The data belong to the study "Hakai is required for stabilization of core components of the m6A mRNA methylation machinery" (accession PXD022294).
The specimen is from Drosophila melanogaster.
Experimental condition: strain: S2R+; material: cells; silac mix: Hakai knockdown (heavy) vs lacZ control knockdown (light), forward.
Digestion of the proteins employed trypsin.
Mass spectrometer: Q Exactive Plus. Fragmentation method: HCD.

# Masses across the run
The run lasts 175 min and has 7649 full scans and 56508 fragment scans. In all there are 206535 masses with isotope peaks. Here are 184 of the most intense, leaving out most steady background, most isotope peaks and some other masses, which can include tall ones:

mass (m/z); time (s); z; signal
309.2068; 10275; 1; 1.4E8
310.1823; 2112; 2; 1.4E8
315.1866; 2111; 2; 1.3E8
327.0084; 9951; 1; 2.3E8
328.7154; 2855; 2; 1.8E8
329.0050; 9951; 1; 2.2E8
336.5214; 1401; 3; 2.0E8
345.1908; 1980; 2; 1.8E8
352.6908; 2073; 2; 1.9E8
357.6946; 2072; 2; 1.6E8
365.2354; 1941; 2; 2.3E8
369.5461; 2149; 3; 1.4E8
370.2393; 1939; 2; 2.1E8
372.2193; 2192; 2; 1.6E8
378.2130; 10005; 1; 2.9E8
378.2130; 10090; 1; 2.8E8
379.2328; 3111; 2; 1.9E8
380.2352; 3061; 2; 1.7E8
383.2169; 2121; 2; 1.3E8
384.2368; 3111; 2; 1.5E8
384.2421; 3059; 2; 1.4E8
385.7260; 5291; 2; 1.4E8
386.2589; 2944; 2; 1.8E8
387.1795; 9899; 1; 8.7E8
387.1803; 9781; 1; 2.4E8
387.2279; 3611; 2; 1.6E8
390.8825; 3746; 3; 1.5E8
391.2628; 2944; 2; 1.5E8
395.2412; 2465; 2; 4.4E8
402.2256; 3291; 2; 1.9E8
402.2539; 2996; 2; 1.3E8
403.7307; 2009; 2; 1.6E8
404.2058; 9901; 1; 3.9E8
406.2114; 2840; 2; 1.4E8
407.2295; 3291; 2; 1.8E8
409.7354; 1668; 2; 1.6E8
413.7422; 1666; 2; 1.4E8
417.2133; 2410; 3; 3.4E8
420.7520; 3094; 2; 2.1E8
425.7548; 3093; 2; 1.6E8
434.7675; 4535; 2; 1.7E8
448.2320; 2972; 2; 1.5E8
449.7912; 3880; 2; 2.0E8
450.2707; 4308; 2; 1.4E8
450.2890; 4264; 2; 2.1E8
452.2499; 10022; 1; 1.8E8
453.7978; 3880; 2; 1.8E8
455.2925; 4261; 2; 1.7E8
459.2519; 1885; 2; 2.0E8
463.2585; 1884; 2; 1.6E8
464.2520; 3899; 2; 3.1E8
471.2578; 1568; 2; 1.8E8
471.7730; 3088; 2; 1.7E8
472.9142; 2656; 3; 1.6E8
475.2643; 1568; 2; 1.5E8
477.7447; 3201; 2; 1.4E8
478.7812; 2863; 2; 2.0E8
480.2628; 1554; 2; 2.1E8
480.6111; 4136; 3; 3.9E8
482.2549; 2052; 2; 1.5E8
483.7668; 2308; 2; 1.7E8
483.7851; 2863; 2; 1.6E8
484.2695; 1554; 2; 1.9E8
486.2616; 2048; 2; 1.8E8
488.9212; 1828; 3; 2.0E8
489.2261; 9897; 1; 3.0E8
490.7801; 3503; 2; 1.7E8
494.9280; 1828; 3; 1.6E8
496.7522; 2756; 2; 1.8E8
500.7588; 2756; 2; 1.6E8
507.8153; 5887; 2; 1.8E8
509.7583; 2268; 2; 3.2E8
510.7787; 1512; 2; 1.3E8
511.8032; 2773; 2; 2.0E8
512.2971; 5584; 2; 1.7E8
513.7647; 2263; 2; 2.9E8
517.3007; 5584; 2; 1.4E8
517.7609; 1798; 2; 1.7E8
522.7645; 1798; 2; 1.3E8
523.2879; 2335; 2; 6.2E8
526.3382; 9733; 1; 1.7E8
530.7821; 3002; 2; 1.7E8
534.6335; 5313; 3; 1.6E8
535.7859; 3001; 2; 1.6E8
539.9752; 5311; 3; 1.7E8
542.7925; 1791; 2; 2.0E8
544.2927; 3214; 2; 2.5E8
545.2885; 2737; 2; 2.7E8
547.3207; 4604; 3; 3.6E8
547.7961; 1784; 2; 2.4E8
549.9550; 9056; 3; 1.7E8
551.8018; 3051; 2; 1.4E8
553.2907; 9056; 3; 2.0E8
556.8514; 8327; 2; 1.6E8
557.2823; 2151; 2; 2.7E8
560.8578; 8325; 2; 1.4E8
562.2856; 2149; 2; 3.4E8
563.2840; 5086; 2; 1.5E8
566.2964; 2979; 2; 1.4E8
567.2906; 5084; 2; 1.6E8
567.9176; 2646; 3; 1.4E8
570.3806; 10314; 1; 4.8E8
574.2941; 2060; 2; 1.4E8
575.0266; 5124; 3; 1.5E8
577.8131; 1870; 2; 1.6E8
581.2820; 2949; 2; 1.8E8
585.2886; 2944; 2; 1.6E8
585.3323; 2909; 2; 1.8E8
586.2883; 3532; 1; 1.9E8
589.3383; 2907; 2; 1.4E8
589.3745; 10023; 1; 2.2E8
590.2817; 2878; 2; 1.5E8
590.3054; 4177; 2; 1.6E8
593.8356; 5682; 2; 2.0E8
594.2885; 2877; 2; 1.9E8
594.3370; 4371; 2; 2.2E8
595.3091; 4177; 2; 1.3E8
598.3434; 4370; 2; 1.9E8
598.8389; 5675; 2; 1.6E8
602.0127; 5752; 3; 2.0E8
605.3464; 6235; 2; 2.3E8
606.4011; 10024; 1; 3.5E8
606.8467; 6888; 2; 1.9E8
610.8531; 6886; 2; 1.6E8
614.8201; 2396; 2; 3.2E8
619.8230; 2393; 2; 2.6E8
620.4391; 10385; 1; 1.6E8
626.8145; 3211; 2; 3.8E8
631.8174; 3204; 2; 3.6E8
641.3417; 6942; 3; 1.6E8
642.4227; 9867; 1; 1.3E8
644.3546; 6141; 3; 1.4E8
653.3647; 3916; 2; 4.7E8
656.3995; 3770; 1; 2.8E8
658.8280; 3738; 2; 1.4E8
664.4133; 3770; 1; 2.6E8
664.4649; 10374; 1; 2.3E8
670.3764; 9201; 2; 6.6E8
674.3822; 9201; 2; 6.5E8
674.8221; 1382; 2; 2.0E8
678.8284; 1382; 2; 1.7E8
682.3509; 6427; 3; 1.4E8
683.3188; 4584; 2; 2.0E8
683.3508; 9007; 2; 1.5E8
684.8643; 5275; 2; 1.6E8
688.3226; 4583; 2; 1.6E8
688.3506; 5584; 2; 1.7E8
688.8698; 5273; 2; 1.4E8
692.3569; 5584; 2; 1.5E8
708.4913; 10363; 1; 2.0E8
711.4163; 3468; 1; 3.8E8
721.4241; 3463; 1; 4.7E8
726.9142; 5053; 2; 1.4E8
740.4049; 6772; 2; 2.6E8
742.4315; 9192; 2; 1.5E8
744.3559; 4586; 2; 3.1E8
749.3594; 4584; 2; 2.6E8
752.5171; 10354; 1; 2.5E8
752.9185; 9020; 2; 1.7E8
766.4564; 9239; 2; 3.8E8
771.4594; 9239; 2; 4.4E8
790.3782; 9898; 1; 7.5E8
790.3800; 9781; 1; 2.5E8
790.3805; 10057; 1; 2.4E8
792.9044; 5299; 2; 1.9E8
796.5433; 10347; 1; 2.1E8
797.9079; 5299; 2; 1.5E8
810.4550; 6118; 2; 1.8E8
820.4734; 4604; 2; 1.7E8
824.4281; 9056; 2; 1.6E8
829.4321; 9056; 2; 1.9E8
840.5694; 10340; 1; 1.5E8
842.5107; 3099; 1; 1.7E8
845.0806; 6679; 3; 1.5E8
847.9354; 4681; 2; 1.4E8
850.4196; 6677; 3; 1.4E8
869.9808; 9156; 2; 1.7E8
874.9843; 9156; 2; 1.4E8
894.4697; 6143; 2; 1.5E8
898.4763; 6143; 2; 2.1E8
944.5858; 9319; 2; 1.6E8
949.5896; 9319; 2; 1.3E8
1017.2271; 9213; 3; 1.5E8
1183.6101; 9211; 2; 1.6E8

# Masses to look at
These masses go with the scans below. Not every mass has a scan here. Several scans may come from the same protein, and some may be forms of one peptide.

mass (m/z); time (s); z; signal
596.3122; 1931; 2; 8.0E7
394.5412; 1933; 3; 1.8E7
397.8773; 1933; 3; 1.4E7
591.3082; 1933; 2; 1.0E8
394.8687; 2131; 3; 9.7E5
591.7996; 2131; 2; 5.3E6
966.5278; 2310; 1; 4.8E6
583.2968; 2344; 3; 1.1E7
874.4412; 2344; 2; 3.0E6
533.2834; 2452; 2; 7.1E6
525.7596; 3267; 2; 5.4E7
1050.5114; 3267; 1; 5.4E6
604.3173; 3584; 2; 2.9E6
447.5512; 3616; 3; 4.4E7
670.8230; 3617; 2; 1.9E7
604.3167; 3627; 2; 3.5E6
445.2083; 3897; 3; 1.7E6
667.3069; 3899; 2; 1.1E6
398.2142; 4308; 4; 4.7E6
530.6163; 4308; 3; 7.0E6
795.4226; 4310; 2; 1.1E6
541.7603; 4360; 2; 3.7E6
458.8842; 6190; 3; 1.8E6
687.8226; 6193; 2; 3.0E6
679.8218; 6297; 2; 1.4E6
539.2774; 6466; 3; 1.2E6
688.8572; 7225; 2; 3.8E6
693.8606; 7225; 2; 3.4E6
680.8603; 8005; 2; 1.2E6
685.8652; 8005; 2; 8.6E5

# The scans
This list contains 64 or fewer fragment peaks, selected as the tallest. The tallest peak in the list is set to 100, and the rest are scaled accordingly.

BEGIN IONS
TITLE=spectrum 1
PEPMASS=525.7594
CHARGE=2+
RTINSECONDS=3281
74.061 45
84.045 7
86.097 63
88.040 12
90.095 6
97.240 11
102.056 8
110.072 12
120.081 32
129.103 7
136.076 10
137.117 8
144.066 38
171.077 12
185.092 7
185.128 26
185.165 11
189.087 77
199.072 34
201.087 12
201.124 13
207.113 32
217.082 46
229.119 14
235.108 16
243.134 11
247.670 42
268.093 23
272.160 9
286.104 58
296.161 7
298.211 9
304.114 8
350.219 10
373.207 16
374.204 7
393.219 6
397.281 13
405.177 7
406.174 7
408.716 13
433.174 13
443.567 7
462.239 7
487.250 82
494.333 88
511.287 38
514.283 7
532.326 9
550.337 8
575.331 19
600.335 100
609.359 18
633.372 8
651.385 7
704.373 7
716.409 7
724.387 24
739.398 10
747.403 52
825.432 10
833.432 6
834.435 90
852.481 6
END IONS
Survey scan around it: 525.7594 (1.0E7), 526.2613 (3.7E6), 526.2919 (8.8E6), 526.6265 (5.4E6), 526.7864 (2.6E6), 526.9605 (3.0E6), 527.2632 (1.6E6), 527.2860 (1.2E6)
Fragment annotation:
74.061 → immonium T
86.097 → immonium L/I
88.040 → a1+
120.081 → immonium F
185.128 → y1+
189.087 → a2+
199.072 → b2-H2O+
207.113 → SF-CO internal
217.082 → b2+
235.108 → SF internal
272.160 → y2+
286.104 → b3-H2O+
304.114 → b3+
373.207 → y3+
374.204 → y6++
408.716 → y7-H2O++
433.174 → b4-H2O+
462.239 → SFLN internal
487.250 → y4+
600.335 → y5+
747.403 → y6+
834.435 → y7+
Leading candidate: DTSFLNTSR(+10) (firm)

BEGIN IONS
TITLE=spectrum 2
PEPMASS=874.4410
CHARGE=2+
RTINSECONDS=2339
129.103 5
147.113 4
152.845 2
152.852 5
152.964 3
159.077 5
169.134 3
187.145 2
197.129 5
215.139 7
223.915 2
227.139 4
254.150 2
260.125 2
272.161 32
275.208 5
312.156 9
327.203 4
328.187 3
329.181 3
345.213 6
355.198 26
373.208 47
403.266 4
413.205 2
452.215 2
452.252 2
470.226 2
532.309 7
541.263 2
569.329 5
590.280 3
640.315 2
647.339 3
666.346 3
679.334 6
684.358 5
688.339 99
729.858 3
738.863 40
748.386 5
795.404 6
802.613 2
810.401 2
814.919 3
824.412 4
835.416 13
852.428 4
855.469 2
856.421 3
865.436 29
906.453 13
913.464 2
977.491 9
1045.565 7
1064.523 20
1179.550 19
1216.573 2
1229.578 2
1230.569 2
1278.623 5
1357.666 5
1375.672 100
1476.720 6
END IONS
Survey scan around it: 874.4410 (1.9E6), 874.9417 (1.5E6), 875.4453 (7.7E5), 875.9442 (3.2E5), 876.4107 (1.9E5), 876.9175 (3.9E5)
Fragment annotation:
129.103 → y1-H2O+
147.113 → y1+
159.077 → b2+
169.134 → PV-CO internal
187.145 → LT-CO internal
197.129 → PV internal
215.139 → LT internal
254.150 → b3-H2O+
260.125 → AST internal
272.161 → b3+
275.208 → y2+
312.156 → PVD internal
345.213 → a4+
355.198 → b4-H2O+
373.208 → b4+
403.266 → y3+
413.205 → TPVD internal
452.252 → b5-H2O+
470.226 → PVDSA internal
532.309 → y4+
541.263 → PVDSAA internal
569.329 → b6+
590.280 → y11++
647.339 → y5+
666.346 → b7-H2O+
679.334 → y13-H2O++
684.358 → b7+
688.339 → y13++
729.858 → y14-H2O++
738.863 → y14++
748.386 → y6+
795.404 → y15++
814.919 → y16-H2O++
824.412 → b9-H2O+
835.416 → y7+
865.436 → precursor-H2O++
906.453 → y8+
913.464 → b10+
977.491 → y9+
1064.523 → y10+
1179.550 → y11+
1216.573 → b13+
1278.623 → y12+
1357.666 → y13-H2O+
1375.672 → y13+
1476.720 → y14+
Leading candidate: TGLTPVDSAASTDEQKK (firm)

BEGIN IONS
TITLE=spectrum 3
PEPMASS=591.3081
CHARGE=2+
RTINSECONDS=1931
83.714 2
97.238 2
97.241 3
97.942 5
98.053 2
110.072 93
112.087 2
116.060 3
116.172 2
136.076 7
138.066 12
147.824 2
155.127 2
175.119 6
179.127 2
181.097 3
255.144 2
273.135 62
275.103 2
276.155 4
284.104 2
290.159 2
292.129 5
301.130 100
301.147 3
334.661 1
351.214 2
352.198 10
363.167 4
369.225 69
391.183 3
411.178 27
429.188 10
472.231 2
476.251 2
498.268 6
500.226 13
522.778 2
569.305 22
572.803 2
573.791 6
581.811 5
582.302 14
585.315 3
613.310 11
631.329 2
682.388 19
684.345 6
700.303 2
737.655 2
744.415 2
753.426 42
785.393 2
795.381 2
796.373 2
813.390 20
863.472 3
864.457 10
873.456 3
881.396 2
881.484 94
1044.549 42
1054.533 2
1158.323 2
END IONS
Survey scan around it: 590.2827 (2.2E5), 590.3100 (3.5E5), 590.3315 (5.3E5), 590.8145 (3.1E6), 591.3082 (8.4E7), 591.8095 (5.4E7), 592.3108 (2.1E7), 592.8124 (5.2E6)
Fragment annotation:
110.072 → immonium H
112.087 → immonium R-NH3
136.076 → immonium Y
175.119 → y1+
255.144 → y2-NH3+
273.135 → a2+
292.129 → YQ internal
301.130 → b2+
351.214 → y3-H2O+
352.198 → y3-NH3+
363.167 → YQA internal
369.225 → y3+
411.178 → b3-H2O+
429.188 → b3+
472.231 → a4+
476.251 → YQAI internal
498.268 → y4+
500.226 → b4+
522.778 → y9++
569.305 → y5+
582.302 → precursor-H2O++
585.315 → a5+
613.310 → b5+
682.388 → y6+
684.345 → b6+
753.426 → y7+
785.393 → a7+
795.381 → b7-H2O+
813.390 → b7+
863.472 → y8-H2O+
864.457 → y8-NH3+
881.484 → y8+
1044.549 → y9+
Leading candidate: HYQAIAEPPR (firm)

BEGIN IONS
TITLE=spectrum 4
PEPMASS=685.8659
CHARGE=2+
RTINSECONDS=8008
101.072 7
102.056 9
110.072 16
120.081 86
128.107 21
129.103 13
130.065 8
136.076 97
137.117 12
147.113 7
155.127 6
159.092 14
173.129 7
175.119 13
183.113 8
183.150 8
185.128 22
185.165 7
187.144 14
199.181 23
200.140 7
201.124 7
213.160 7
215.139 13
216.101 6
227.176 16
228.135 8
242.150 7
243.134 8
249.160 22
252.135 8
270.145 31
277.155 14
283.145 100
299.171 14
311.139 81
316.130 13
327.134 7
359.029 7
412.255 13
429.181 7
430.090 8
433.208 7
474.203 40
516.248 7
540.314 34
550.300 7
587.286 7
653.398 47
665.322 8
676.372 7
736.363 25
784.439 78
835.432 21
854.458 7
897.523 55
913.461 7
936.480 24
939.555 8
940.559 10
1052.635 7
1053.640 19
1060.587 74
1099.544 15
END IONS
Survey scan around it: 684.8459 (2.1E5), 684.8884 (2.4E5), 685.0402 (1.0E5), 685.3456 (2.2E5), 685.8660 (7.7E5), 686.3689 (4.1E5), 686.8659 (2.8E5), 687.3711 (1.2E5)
Fragment annotation:
101.072 → immonium Q
120.081 → immonium F
136.076 → immonium Y
185.128 → y1+
200.140 → LN-CO internal
228.135 → LN internal
242.150 → IQ internal
249.160 → YL-CO internal
277.155 → YL internal
283.145 → a2+
299.171 → y2+
311.139 → b2+
327.134 → YY internal
412.255 → y3+
474.203 → b3+
540.314 → y4+
587.286 → b4+
653.398 → y5+
784.439 → y6+
897.523 → y7+
1060.587 → y8+
Leading candidate: FYYLMIQLNR(+10) (firm)

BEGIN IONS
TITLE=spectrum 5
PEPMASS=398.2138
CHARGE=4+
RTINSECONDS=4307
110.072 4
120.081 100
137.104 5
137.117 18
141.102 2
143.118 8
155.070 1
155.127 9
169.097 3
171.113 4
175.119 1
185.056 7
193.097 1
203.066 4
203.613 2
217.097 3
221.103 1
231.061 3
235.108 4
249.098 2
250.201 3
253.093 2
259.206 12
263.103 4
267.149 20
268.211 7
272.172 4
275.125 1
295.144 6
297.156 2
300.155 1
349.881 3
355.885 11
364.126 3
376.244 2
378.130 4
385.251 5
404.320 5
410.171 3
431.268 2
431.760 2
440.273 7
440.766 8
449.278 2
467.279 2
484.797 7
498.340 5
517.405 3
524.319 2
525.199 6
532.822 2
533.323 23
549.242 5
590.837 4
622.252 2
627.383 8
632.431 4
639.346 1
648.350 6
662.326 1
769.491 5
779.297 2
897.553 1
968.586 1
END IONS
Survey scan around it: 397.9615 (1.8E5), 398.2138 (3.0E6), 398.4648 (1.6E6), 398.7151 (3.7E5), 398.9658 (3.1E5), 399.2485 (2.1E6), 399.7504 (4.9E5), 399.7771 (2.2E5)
Fragment annotation:
110.072 → immonium H
120.081 → immonium F
137.117 → y1-H2O+
141.102 → PA-CO internal
155.127 → y1+
169.097 → PA internal
203.066 → DD-CO internal
231.061 → DD internal
235.108 → FD-CO internal
250.201 → y2-H2O+
253.093 → HD internal
259.206 → y4++
263.103 → FD internal
267.149 → a2+
268.211 → y2+
295.144 → b2+
297.156 → PAQ internal
355.885 → y9+++
376.244 → y6-H2O++
378.130 → FDD internal
385.251 → y6++
404.320 → y3+
410.171 → b3+
440.273 → y7-H2O++
440.766 → y7-NH3++
449.278 → y7++
484.797 → y8++
517.405 → y4+
524.319 → y9-H2O++
525.199 → b4+
533.323 → y9++
549.242 → PAQHD internal
590.837 → y10++
622.252 → b5+
632.431 → y5+
639.346 → y11-H2O++
648.350 → y11++
662.326 → PAQHDL internal
769.491 → y6+
897.553 → y7+
968.586 → y8+
Leading candidate: FFDDPAQHDLK(+8)LK(+8) (firm)

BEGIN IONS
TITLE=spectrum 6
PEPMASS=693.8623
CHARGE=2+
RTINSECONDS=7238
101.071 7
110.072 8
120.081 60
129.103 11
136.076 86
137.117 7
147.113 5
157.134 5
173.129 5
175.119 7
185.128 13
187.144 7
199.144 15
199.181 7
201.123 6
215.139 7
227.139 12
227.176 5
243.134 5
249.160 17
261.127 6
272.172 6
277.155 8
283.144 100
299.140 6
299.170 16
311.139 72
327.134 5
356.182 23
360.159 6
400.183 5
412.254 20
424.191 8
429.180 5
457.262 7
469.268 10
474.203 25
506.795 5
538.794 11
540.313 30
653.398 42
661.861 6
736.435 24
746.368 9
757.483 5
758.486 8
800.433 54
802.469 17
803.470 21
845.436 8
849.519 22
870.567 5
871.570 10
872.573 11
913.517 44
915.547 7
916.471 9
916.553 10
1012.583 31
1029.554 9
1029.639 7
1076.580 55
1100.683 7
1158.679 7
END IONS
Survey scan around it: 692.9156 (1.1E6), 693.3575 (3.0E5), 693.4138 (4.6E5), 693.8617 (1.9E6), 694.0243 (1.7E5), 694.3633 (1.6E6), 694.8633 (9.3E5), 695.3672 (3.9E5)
Compared with scan 4, the neutral mass is about 15.99 Da heavier. The peaks in common include that scan's b2+, b3+, y1+, y2+, y3+, y4+ and y5+. Shifted by that mass: scan 4's y6+ to 800.433, y7+ to 913.517, y8+ to 1076.580.
Fragment annotation:
101.071 → immonium Q
120.081 → immonium F
136.076 → immonium Y
185.128 → y1+
249.160 → YL-CO internal
261.127 → LM(ox) internal
277.155 → YL internal
283.144 → a2+
299.140 → YY-CO internal
299.170 → y2+
311.139 → b2+
327.134 → YY internal
412.254 → y3+
424.191 → YLM(ox) internal
457.262 → y7++
474.203 → b3+
506.795 → y8-CH4SO++
538.794 → y8++
540.313 → y4+
653.398 → y5+
661.861 → precursor-CH4SO++
736.435 → y6-CH4SO+
800.433 → y6+
849.519 → y7-CH4SO+
913.517 → y7+
1012.583 → y8-CH4SO+
1076.580 → y8+
Leading candidate: FYYLM(ox)IQLNR(+10) (firm)

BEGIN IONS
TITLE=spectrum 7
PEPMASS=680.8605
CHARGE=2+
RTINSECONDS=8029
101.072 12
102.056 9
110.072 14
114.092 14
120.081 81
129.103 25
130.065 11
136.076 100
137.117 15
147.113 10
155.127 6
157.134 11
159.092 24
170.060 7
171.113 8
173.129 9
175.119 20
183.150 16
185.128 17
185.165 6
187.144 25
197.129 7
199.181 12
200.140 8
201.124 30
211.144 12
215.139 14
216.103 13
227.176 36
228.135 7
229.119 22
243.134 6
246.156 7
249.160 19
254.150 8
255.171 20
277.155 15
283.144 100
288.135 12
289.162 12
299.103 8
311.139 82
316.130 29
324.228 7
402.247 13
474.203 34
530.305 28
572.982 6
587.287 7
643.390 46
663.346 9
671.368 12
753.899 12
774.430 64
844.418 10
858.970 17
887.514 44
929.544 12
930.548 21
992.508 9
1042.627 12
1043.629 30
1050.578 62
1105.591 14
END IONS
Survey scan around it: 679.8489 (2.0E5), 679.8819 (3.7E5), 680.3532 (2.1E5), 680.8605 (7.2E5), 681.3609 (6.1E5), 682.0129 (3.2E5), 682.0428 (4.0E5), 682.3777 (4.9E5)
Compared with scan 4, this peptide measures about 10.01 Da lighter. The peaks in common include scan 4's b2+, b3+ and b4+. Moved by the same mass: scan 4's y1+ to 175.119, y2+ to 289.162, y3+ to 402.247, y4+ to 530.305, y5+ to 643.390.
Fragment annotation:
101.072 → immonium Q
120.081 → immonium F
136.076 → immonium Y
175.119 → y1+
200.140 → LN-CO internal
228.135 → LN internal
249.160 → YL-CO internal
277.155 → YL internal
283.144 → a2+
289.162 → y2+
311.139 → b2+
402.247 → y3+
474.203 → b3+
530.305 → y4+
587.287 → b4+
643.390 → y5+
774.430 → y6+
887.514 → y7+
1050.578 → y8+
Leading candidate: FYYLMIQLNR (firm)

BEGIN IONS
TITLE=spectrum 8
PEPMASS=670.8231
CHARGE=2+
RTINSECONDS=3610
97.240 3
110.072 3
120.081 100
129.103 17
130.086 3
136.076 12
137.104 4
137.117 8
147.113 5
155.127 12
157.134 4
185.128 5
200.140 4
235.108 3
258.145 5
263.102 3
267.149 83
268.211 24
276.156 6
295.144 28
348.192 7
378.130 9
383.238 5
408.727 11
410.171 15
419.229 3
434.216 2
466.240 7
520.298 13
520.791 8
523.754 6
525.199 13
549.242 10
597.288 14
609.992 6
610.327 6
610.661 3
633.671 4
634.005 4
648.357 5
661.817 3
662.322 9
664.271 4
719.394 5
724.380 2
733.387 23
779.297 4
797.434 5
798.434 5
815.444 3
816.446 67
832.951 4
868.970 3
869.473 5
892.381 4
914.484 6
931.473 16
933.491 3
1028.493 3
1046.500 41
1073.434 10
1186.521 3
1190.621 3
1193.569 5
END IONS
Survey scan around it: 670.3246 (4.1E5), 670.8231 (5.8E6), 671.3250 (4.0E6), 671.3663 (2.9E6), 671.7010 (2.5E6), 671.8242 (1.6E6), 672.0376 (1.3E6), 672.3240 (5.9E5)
Compared with scan 5, this peptide measures about 249.19 Da lighter. Shared peaks include scan 5's b2+, b3+, b4+, y1+ and y2+. Moved by the same mass, divided by the ion's charge: scan 5's y5+ to 383.238 (y3+ here), y6+ to 520.298 (y4+ here), y7+ to 648.357 (y5+ here), y8+ to 719.394 (y6+ here), y9++ to 408.727 (y7++ here).
Fragment annotation:
110.072 → immonium H
120.081 → immonium F
137.117 → y1-H2O+
155.127 → y1+
235.108 → FD-CO internal
263.102 → FD internal
267.149 → a2+
268.211 → y2+
295.144 → b2+
378.130 → FDD internal
383.238 → y3+
408.727 → y7++
410.171 → b3+
434.216 → PAQH internal
466.240 → y8++
520.298 → y4+
523.754 → y9++
525.199 → b4+
549.242 → PAQHD internal
597.288 → y10++
648.357 → y5+
661.817 → precursor-H2O++
662.322 → PAQHDL internal
719.394 → y6+
798.434 → y7-H2O+
816.446 → y7+
931.473 → y8+
1028.493 → y9-H2O+
1046.500 → y9+
1073.434 → b9+
1186.521 → b10+
1193.569 → y10+
Leading candidate: FFDDPAQHDLK(+8) (firm)

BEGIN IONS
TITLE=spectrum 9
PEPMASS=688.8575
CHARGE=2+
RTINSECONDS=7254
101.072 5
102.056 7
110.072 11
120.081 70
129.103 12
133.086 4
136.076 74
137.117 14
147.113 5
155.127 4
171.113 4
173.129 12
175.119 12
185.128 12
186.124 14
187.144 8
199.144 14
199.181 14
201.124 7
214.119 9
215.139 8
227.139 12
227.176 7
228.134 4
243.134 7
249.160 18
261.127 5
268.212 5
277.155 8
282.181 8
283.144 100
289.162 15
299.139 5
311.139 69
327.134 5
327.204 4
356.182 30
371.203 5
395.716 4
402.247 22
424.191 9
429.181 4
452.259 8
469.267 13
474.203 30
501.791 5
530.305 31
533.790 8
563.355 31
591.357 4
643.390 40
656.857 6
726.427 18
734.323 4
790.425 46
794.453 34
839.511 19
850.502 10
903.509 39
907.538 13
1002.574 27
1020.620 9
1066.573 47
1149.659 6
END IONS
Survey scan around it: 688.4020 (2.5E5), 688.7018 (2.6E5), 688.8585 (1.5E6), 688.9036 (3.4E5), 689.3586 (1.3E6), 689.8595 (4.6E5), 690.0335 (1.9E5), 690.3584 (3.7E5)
Relative to scan 6, this peptide measures about 10.01 Da lighter. The peaks in common include that scan's b2+ and b3+. Shifted by that mass: scan 6's y1+ to 175.119, y2+ to 289.162, y3+ to 402.247, y4+ to 530.305, y5+ to 643.390.
Fragment annotation:
101.072 → immonium Q
120.081 → immonium F
136.076 → immonium Y
175.119 → y1+
228.134 → LN internal
249.160 → YL-CO internal
261.127 → LM(ox) internal
277.155 → YL internal
283.144 → a2+
289.162 → y2+
299.139 → YY-CO internal
311.139 → b2+
327.134 → YY internal
395.716 → y6++
402.247 → y3+
424.191 → YLM(ox) internal
452.259 → y7++
474.203 → b3+
501.791 → y8-CH4SO++
530.305 → y4+
533.790 → y8++
643.390 → y5+
656.857 → precursor-CH4SO++
726.427 → y6-CH4SO+
734.323 → b5+
790.425 → y6+
839.511 → y7-CH4SO+
903.509 → y7+
1002.574 → y8-CH4SO+
1066.573 → y8+
Leading candidate: FYYLM(ox)IQLNR (firm)

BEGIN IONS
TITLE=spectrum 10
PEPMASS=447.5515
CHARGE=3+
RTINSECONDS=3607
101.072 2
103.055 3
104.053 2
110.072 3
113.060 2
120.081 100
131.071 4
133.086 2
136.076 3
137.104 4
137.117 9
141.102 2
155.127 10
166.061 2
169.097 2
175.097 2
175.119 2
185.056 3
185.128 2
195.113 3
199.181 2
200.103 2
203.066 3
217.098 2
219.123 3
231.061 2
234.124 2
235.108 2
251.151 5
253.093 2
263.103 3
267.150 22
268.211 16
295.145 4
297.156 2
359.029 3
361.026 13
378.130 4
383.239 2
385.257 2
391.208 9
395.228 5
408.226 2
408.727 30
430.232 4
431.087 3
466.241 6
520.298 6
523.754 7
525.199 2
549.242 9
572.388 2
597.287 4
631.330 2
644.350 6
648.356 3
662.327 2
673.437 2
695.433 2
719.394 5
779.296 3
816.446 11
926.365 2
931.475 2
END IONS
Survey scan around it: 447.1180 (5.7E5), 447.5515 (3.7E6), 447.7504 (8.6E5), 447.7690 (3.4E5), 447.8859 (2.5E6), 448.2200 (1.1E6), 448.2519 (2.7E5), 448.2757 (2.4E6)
Same neutral mass as scan 8, in a different charge state and at about the same time. Shared peaks include scan 8's y5+, y6+, y7+, y7++, y8+, y8++, y9++ and y10++.
Fragment annotation:
101.072 → immonium Q
110.072 → immonium H
120.081 → immonium F
137.117 → y1-H2O+
141.102 → PA-CO internal
155.127 → y1+
169.097 → PA internal
200.103 → AQ internal
203.066 → DD-CO internal
231.061 → DD internal
235.108 → FD-CO internal
253.093 → HD internal
263.103 → FD internal
267.150 → a2+
268.211 → y2+
295.145 → b2+
297.156 → PAQ internal
378.130 → FDD internal
383.239 → y3+
408.727 → y7++
466.241 → y8++
520.298 → y4+
523.754 → y9++
525.199 → b4+
549.242 → PAQHD internal
597.287 → y10++
631.330 → y5-NH3+
648.356 → y5+
662.327 → PAQHDL internal
719.394 → y6+
816.446 → y7+
931.475 → y8+
Leading candidate: FFDDPAQHDLK(+8) (firm)

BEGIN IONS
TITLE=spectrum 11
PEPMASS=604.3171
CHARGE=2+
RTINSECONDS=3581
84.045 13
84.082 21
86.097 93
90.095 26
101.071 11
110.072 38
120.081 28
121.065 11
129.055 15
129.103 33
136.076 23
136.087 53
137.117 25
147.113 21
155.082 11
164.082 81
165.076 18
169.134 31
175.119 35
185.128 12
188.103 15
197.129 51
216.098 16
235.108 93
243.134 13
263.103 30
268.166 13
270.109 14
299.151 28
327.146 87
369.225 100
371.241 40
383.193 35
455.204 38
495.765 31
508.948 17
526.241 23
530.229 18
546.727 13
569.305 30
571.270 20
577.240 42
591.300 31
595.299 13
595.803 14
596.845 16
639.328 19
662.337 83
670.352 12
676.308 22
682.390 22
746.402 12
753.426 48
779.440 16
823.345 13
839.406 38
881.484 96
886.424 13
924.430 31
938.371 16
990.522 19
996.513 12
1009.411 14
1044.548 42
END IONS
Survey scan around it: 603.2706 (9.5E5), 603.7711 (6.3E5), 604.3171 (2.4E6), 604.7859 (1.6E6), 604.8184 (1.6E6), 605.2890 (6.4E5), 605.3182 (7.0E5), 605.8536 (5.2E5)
Against scan 3, the neutral mass is about 26.02 Da heavier. Recurring here: that scan's y1+, y3+, y5+, y6+, y7+, y8+ and y9+. Shifted by that mass: that scan's b2+ to 327.146, b3+ to 455.204, b4+ to 526.241, b5+ to 639.328, b7+ to 839.406.
Fragment annotation:
84.045 → immonium E-H2O
86.097 → immonium L/I
101.071 → immonium Q
110.072 → immonium H
136.076 → immonium Y
136.087 → a1+
164.082 → b1+
175.119 → y1+
185.128 → AI internal
299.151 → a2+
327.146 → b2+
369.225 → y3+
455.204 → b3+
526.241 → b4+
569.305 → y5+
595.803 → precursor-NH3++
639.328 → b5+
682.390 → y6+
753.426 → y7+
839.406 → b7+
881.484 → y8+
1044.548 → y9+
Leading candidate: (+26)-HYQAIAEPPR (good)

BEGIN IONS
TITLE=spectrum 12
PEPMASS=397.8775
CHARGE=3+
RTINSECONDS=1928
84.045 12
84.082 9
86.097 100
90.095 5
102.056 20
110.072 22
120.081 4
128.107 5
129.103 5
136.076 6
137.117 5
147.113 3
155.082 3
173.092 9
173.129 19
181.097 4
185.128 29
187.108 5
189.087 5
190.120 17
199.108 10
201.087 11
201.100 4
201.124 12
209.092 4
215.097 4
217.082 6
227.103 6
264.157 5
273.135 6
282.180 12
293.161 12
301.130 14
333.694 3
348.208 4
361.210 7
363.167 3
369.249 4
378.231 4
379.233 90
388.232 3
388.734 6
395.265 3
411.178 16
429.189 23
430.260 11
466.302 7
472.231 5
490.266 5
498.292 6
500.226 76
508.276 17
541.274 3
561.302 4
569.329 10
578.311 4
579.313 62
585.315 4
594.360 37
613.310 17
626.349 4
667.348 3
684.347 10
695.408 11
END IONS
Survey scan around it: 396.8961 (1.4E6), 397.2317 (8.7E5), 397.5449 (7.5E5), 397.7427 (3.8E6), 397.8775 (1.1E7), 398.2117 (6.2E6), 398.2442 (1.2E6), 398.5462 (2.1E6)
Against scan 3, the neutral mass is about 10.01 Da heavier. Shared peaks include scan 3's b2+, b3+, b4+, b5+ and b6+. Moved by the same mass: scan 3's y1+ to 185.128, y3+ to 379.233, y4+ to 508.276, y5+ to 579.313.
Fragment annotation:
84.045 → immonium E-H2O
86.097 → immonium L/I
102.056 → immonium E
110.072 → immonium H
136.076 → immonium Y
173.092 → AE-CO internal
185.128 → y1+
190.120 → y3++
199.108 → EP-CO internal
201.087 → AE internal
209.092 → EP-H2O internal
215.097 → b3++
227.103 → EP internal
273.135 → a2+
282.180 → y2+
301.130 → b2+
363.167 → YQA internal
379.233 → y3+
411.178 → b3-H2O+
429.189 → b3+
472.231 → a4+
490.266 → y4-H2O+
500.226 → b4+
508.276 → y4+
561.302 → y5-H2O+
579.313 → y5+
585.315 → a5+
613.310 → b5+
684.347 → b6+
Leading candidate: HYQAIAEPPR(+10) (firm)

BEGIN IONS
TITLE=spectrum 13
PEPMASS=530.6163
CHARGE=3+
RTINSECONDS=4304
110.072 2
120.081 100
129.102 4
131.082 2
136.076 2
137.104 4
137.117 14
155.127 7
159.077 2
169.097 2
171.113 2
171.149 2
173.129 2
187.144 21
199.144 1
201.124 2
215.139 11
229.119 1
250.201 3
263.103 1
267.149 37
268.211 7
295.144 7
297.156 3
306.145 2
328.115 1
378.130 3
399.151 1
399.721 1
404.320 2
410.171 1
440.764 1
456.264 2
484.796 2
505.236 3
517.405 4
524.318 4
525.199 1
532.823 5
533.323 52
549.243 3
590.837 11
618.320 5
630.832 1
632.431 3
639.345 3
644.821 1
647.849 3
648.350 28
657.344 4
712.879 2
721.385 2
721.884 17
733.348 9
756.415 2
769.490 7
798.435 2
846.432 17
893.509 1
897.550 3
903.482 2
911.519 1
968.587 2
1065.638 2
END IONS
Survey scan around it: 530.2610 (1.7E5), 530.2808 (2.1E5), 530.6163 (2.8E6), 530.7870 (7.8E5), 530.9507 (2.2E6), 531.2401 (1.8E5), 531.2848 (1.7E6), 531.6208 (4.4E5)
Same neutral mass as scan 5, in a different charge state and at about the same time. The peaks in common include that scan's y5+, y6+, y7+, y8+, y8++, y9++, y10++ and y11++.
Fragment annotation:
110.072 → immonium H
120.081 → immonium F
137.117 → y1-H2O+
155.127 → y1+
169.097 → PA internal
201.124 → DL-CO internal
229.119 → DL internal
250.201 → y2-H2O+
263.103 → FD internal
267.149 → a2+
268.211 → y2+
295.144 → b2+
297.156 → PAQ internal
328.115 → DDP internal
378.130 → FDD internal
399.151 → DDPA internal
404.320 → y3+
410.171 → b3+
440.764 → y7-NH3++
484.796 → y8++
517.405 → y4+
524.318 → y9-H2O++
525.199 → b4+
533.323 → y9++
549.243 → PAQHD internal
590.837 → y10++
632.431 → y5+
639.345 → y11-H2O++
648.350 → y11++
712.879 → y12-H2O++
721.884 → y12++
769.490 → y6+
897.550 → y7+
968.587 → y8+
1065.638 → y9+
Leading candidate: FFDDPAQHDLK(+8)LK(+8) (firm)

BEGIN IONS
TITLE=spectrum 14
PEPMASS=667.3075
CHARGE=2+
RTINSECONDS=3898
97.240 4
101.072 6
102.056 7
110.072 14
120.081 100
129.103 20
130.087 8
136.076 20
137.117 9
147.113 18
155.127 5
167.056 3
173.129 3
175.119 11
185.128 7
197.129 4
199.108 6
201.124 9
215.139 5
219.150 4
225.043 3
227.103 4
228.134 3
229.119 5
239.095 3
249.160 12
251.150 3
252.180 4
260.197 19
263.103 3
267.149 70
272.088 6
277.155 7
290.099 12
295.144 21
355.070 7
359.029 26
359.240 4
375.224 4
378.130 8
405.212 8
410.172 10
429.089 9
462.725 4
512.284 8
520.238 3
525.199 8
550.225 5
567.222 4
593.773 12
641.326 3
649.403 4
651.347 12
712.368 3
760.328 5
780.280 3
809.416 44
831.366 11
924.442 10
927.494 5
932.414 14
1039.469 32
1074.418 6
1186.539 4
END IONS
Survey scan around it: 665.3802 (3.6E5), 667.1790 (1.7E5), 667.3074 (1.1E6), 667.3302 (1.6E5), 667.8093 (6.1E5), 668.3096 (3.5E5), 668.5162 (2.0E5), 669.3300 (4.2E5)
Against scan 8, the neutral mass is about 7.03 Da lighter. The peaks in common include that scan's b2+, b3+ and b4+. Moved by the same mass, divided by the ion's charge: scan 8's y5+ to 641.326, y6+ to 712.368, y7+ to 809.416, y7++ to 405.212, y8+ to 924.442.
Fragment annotation:
110.072 → immonium H
120.081 → immonium F
129.103 → y1-H2O+
130.087 → y1-NH3+
147.113 → y1+
201.124 → DL-CO internal
229.119 → DL internal
260.197 → y2+
263.103 → FD internal
267.149 → a2+
295.144 → b2+
375.224 → y3+
378.130 → FDD internal
405.212 → y7++
410.172 → b3+
462.725 → y8++
512.284 → y4+
520.238 → y9++
525.199 → b4+
550.225 → PAQ(deam)HD internal
593.773 → y10++
641.326 → y5+
712.368 → y6+
809.416 → y7+
924.442 → y8+
1039.469 → y9+
1074.418 → b9+
1186.539 → y10+
Leading candidate: FFDDPAQ(deam)HDLK (firm)

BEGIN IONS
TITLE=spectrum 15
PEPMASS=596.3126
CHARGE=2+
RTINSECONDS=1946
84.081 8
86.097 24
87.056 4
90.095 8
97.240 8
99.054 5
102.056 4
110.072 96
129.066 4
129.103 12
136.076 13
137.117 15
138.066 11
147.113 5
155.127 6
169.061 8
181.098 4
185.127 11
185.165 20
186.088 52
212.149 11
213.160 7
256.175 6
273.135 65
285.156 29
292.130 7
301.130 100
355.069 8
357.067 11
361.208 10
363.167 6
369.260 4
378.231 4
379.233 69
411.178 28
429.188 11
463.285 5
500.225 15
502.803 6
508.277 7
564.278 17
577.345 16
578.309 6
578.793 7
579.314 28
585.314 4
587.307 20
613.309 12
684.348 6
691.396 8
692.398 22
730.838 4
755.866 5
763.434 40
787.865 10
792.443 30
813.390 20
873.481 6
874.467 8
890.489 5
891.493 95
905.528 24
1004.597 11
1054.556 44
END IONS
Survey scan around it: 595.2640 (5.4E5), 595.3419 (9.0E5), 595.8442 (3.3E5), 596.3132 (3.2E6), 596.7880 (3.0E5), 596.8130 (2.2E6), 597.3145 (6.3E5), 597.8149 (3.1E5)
The same neutral mass as scan 12, in a different charge state and at about the same time. The peaks in common include scan 12's b3+, b4+, b5+, b6+, y1+, y3+, y4+ and y5+.
Fragment annotation:
86.097 → immonium L/I
102.056 → immonium E
110.072 → immonium H
136.076 → immonium Y
185.127 → y1+
273.135 → a2+
292.130 → YQ internal
301.130 → b2+
363.167 → YQA internal
379.233 → y3+
411.178 → b3-H2O+
429.188 → b3+
500.225 → b4+
508.277 → y4+
579.314 → y5+
585.314 → a5+
587.307 → precursor-H2O++
613.309 → b5+
684.348 → b6+
692.398 → y6+
763.434 → y7+
813.390 → b7+
873.481 → y8-H2O+
874.467 → y8-NH3+
891.493 → y8+
1054.556 → y9+
Leading candidate: HYQAIAEPPR(+10) (firm)

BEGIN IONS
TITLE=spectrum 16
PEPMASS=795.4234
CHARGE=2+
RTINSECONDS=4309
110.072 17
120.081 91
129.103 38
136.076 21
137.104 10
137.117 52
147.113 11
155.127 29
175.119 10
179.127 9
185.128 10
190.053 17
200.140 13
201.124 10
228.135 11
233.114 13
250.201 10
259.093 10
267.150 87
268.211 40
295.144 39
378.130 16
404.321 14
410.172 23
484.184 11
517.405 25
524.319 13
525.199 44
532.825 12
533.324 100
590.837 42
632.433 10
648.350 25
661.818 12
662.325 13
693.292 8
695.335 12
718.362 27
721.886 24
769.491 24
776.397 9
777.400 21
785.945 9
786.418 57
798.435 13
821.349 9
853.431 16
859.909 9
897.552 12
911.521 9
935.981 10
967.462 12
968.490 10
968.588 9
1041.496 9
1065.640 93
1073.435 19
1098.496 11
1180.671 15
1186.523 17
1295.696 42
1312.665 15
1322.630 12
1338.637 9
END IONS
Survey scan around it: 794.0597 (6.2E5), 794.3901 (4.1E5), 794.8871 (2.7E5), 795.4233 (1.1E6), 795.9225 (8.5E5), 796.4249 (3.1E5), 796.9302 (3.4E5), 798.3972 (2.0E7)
The same neutral mass as scan 13, at another charge and at about the same time. Shared peaks include that scan's y6+, y7+, y8+, y9+, y9++, y10++, y11++ and y12++.
Fragment annotation:
110.072 → immonium H
120.081 → immonium F
137.117 → y1-H2O+
155.127 → y1+
250.201 → y2-H2O+
267.150 → a2+
268.211 → y2+
295.144 → b2+
378.130 → FDD internal
404.321 → y3+
410.172 → b3+
517.405 → y4+
524.319 → y9-H2O++
525.199 → b4+
533.324 → y9++
590.837 → y10++
632.433 → y5+
648.350 → y11++
661.818 → b11++
662.325 → PAQHDL internal
693.292 → b6+
718.362 → b12++
721.886 → y12++
769.491 → y6+
786.418 → precursor-H2O++
821.349 → b7+
897.552 → y7+
968.588 → y8+
1065.640 → y9+
1073.435 → b9+
1180.671 → y10+
1186.523 → b10+
1295.696 → y11+
1322.630 → b11+
Leading candidate: FFDDPAQHDLK(+8)LK(+8) (firm)

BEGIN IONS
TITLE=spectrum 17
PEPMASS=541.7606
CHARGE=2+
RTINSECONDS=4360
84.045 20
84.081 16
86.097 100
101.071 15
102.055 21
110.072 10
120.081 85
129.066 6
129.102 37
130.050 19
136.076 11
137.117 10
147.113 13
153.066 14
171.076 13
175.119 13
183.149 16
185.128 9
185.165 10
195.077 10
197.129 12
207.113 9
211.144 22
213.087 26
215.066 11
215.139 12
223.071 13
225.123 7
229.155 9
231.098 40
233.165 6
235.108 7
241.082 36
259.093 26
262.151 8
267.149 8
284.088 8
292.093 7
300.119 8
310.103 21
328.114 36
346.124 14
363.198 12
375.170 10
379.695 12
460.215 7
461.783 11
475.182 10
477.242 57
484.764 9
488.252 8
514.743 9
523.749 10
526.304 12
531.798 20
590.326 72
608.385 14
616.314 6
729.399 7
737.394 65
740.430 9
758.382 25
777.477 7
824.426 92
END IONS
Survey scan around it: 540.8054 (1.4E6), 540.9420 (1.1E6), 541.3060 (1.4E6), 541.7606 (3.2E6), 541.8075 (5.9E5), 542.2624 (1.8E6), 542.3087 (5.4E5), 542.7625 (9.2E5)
Fragment annotation:
86.097 → immonium L/I
120.081 → immonium F
130.050 → a1+
175.119 → y1+
207.113 → SF-CO internal
231.098 → a2+
235.108 → SF internal
241.082 → b2-H2O+
259.093 → b2+
262.151 → y2+
328.114 → b3-H2O+
346.124 → b3+
363.198 → y3+
460.215 → y4-NH3+
475.182 → b4-H2O+
477.242 → y4+
590.326 → y5+
737.394 → y6+
824.426 → y7+
Leading candidate: (ac)-DTSFLNTSR (good)

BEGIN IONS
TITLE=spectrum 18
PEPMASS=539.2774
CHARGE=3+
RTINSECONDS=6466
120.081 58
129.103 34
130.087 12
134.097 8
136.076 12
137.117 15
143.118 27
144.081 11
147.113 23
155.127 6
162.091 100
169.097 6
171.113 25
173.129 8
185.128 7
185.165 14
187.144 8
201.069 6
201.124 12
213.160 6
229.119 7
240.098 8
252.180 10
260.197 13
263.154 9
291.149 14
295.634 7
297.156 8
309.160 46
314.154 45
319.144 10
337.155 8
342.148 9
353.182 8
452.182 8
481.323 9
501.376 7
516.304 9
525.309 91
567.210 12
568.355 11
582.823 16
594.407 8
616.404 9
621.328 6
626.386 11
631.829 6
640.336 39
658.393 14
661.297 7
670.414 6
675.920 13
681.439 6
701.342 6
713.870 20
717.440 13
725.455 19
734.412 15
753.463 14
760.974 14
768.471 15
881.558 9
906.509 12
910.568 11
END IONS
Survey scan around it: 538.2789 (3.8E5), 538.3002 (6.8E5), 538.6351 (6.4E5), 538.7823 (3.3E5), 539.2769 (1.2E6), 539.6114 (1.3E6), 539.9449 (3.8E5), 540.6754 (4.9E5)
Fragment annotation:
120.081 → immonium F
129.103 → y1-H2O+
130.087 → y1-NH3+
147.113 → y1+
162.091 → a1+
169.097 → PA internal
201.124 → DL-CO internal
229.119 → DL internal
260.197 → y2+
297.156 → PAQ internal
309.160 → a2+
319.144 → b2-H2O+
337.155 → b2+
452.182 → b3+
501.376 → y4+
516.304 → y9-H2O++
525.309 → y9++
567.210 → b4+
582.823 → y10++
616.404 → y5+
631.829 → y11-NH3++
640.336 → y11++
713.870 → y12++
753.463 → y6+
Leading candidate: (ac)-FFDDPAQHDLKLK (fair)

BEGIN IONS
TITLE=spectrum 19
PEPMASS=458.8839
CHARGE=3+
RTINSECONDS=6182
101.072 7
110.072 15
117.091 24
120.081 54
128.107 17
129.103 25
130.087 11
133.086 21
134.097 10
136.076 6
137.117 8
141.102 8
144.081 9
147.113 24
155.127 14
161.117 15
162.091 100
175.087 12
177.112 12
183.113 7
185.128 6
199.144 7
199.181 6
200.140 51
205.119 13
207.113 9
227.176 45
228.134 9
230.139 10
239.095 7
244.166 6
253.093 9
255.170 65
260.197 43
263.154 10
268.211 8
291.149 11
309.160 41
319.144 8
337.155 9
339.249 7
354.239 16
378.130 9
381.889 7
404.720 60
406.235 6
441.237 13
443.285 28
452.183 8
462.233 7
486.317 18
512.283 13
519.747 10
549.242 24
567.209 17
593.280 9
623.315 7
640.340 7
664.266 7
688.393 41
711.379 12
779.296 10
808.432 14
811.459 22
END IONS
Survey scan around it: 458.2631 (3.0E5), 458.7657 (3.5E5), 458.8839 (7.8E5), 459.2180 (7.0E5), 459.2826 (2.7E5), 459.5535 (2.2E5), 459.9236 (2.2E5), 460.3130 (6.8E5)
Relative to scan 14, the neutral mass is about 41.03 Da heavier. Shared peaks include scan 14's y1+, y2+ and y4+.
Fragment annotation:
101.072 → immonium Q
110.072 → immonium H
120.081 → immonium F
129.103 → y1-H2O+
130.087 → y1-NH3+
147.113 → y1+
162.091 → a1+
253.093 → HD internal
260.197 → y2+
309.160 → a2+
319.144 → b2-H2O+
337.155 → b2+
378.130 → FDD internal
404.720 → y7++
452.183 → b3+
462.233 → y8++
512.283 → y4+
519.747 → y9++
549.242 → PAQHD internal
567.209 → b4+
593.280 → y10++
623.315 → y5-NH3+
640.340 → y5+
664.266 → b5+
711.379 → y6+
808.432 → y7+
Leading candidate: (ac)-FFDDPAQHDLK (good)

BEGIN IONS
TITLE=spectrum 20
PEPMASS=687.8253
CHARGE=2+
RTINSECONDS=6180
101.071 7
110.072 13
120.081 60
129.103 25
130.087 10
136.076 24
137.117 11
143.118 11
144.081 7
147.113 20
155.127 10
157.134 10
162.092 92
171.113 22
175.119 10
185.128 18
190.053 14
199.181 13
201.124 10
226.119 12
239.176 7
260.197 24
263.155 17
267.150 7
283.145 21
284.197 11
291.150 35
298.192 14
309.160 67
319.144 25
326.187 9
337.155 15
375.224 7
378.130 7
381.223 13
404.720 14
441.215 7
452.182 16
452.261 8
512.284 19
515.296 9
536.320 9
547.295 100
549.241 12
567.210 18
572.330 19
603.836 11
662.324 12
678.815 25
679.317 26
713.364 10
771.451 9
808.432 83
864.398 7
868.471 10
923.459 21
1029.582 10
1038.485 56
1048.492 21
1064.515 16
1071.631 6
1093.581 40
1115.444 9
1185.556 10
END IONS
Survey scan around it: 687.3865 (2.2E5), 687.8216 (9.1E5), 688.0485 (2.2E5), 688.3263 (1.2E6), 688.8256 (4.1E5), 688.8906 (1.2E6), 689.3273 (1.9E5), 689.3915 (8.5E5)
Same neutral mass as scan 19, in a different charge state and at about the same time. The peaks in common include scan 19's b2+, b3+, b4+, y1+, y2+, y4+, y7+ and y7++.
Fragment annotation:
101.071 → immonium Q
110.072 → immonium H
120.081 → immonium F
129.103 → y1-H2O+
130.087 → y1-NH3+
147.113 → y1+
162.092 → a1+
260.197 → y2+
309.160 → a2+
319.144 → b2-H2O+
337.155 → b2+
375.224 → y3+
378.130 → FDD internal
404.720 → y7++
452.182 → b3+
512.284 → y4+
549.241 → PAQHD internal
567.210 → b4+
662.324 → PAQHDL internal
678.815 → precursor-H2O++
679.317 → precursor-H2O++ 13C
808.432 → y7+
923.459 → y8+
1038.485 → y9+
1115.444 → b9+
1185.556 → y10+
Leading candidate: (ac)-FFDDPAQHDLK (fair)

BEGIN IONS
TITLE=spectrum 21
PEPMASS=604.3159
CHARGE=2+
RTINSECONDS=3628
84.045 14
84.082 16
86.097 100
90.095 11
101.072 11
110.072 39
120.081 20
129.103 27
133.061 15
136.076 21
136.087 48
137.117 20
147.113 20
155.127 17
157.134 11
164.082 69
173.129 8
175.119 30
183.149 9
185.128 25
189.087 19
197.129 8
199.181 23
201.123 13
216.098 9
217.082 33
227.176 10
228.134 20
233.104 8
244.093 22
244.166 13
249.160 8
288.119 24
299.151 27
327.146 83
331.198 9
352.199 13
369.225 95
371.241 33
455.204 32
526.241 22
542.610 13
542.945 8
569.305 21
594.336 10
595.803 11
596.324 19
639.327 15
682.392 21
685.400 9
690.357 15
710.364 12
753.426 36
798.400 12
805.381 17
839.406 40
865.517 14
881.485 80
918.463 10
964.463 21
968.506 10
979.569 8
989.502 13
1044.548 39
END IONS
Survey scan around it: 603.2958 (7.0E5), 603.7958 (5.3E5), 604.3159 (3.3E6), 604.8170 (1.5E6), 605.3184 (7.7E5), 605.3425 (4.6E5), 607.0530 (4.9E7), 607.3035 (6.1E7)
The same precursor as scan 11. The peaks in common include scan 11's b7+, y1+, y3+, y5+, y6+, y7+, y8+ and y9+.
Fragment annotation:
84.045 → immonium E-H2O
86.097 → immonium L/I
101.072 → immonium Q
110.072 → immonium H
136.076 → immonium Y
136.087 → a1+
157.134 → AI-CO internal
164.082 → b1+
175.119 → y1+
185.128 → AI internal
299.151 → a2+
327.146 → b2+
352.199 → y3-NH3+
369.225 → y3+
455.204 → b3+
526.241 → b4+
569.305 → y5+
595.803 → precursor-NH3++
639.327 → b5+
682.392 → y6+
710.364 → b6+
753.426 → y7+
839.406 → b7+
881.485 → y8+
1044.548 → y9+
Leading candidate: (+26)-HYQAIAEPPR (good)

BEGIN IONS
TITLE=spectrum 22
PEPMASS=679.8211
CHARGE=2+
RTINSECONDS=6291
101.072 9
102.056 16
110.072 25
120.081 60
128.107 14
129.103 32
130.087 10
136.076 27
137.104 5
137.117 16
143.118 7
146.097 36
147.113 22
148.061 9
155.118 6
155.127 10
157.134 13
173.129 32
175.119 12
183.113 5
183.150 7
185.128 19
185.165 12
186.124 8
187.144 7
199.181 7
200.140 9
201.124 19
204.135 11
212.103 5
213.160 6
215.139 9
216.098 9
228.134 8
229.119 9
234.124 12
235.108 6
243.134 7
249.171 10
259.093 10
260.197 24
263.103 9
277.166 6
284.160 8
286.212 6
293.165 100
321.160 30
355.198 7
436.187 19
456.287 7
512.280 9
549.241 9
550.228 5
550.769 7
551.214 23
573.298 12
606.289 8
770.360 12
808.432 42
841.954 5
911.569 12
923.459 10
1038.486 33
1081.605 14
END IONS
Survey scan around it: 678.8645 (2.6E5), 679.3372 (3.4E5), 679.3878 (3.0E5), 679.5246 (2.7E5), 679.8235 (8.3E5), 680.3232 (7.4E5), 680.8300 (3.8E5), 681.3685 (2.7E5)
Fragment annotation:
101.072 → immonium Q
110.072 → immonium H
120.081 → immonium F
129.103 → y1-H2O+
130.087 → y1-NH3+
146.097 → a1+
147.113 → y1+
201.124 → DL-CO internal
229.119 → DL internal
235.108 → FD-CO internal
260.197 → y2+
263.103 → FD internal
293.165 → a2+
321.160 → b2+
436.187 → b3+
512.280 → y4+
549.241 → PAQHD internal
550.228 → b9++
551.214 → b4+
808.432 → y7+
923.459 → y8+
1038.486 → y9+
Leading candidate: (+26)-FFDDPAQHDLK (tentative)

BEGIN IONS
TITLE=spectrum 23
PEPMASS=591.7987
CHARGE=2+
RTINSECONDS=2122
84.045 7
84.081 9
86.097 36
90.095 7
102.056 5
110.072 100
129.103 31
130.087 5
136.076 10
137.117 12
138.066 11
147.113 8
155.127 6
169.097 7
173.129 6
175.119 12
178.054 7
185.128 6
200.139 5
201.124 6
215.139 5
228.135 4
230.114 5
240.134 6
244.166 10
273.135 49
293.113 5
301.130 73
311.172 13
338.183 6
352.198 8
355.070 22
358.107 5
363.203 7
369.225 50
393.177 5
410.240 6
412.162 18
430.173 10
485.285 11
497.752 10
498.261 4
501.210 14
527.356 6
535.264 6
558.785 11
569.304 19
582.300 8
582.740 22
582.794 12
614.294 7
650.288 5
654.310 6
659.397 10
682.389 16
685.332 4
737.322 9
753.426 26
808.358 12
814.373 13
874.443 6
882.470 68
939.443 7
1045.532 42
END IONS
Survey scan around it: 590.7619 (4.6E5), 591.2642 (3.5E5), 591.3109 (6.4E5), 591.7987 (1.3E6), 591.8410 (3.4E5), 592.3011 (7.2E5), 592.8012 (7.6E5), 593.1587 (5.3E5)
Against scan 3, this peptide measures about 0.98 Da heavier. The peaks in common include scan 3's b2+, y1+, y3+, y5+, y6+ and y7+. Moved by the same mass: that scan's b3+ to 430.173, b4+ to 501.210, b5+ to 614.294, b6+ to 685.332, b7+ to 814.373.
Fragment annotation:
84.045 → immonium E-H2O
86.097 → immonium L/I
102.056 → immonium E
110.072 → immonium H
136.076 → immonium Y
175.119 → y1+
185.128 → AI internal
273.135 → a2+
293.113 → YQ(deam) internal
301.130 → b2+
352.198 → y3-NH3+
369.225 → y3+
412.162 → b3-H2O+
430.173 → b3+
501.210 → b4+
569.304 → y5+
582.794 → precursor-H2O++
614.294 → b5+
682.389 → y6+
685.332 → b6+
753.426 → y7+
814.373 → b7+
882.470 → y8+
1045.532 → y9+
Leading candidate: HYQ(deam)AIAEPPR (firm)

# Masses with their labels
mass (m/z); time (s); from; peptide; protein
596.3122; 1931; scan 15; HYQAIAEPPR(+10); Rpn5
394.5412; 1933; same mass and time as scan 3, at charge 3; HYQAIAEPPR; Rpn5
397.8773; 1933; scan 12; HYQAIAEPPR(+10); Rpn5
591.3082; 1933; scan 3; HYQAIAEPPR; Rpn5
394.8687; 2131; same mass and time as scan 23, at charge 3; HYQ(deam)AIAEPPR; Rpn5
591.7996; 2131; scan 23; HYQ(deam)AIAEPPR; Rpn5
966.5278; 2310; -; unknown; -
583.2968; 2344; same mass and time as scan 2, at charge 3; TGLTPVDSAASTDEQKK; Rpn5
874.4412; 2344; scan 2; TGLTPVDSAASTDEQKK; Rpn5
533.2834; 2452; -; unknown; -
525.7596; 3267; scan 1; DTSFLNTSR(+10); Rpn5
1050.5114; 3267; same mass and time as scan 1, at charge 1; DTSFLNTSR(+10); Rpn5
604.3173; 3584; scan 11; (+26)-HYQAIAEPPR; Rpn5
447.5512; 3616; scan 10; FFDDPAQHDLK(+8); Rpn5
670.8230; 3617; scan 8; FFDDPAQHDLK(+8); Rpn5
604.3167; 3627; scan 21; (+26)-HYQAIAEPPR; Rpn5
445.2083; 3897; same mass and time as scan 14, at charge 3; FFDDPAQ(deam)HDLK; Rpn5
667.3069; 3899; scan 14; FFDDPAQ(deam)HDLK; Rpn5
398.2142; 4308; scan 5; FFDDPAQHDLK(+8)LK(+8); Rpn5
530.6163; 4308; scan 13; FFDDPAQHDLK(+8)LK(+8); Rpn5
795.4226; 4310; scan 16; FFDDPAQHDLK(+8)LK(+8); Rpn5
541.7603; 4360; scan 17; (ac)-DTSFLNTSR; Rpn5
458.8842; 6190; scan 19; (ac)-FFDDPAQHDLK; Rpn5
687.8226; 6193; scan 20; (ac)-FFDDPAQHDLK (uncertain); Rpn5, if the peptide is right
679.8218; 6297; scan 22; (+26)-FFDDPAQHDLK (only a guess); Rpn5, if the peptide is right
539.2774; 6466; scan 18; (ac)-FFDDPAQHDLKLK (uncertain); Rpn5, if the peptide is right
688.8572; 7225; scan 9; FYYLM(ox)IQLNR; Rpn5
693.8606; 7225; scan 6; FYYLM(ox)IQLNR(+10); Rpn5
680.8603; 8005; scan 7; FYYLMIQLNR; Rpn5
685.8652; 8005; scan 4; FYYLMIQLNR(+10); Rpn5

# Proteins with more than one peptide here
- Scans 1, 2, 3, 4, 5, 6, 7, 8, 9, 10, 11, 12, 13, 14, 15, 16, 17, 19, 21 and 23: 6 peptides of GH11341p (Rpn5, Q9V3Z4). These scans cover residues 213-254 and 257-273 of its 502 residues. Scans 18, 20 and 22 may belong here too.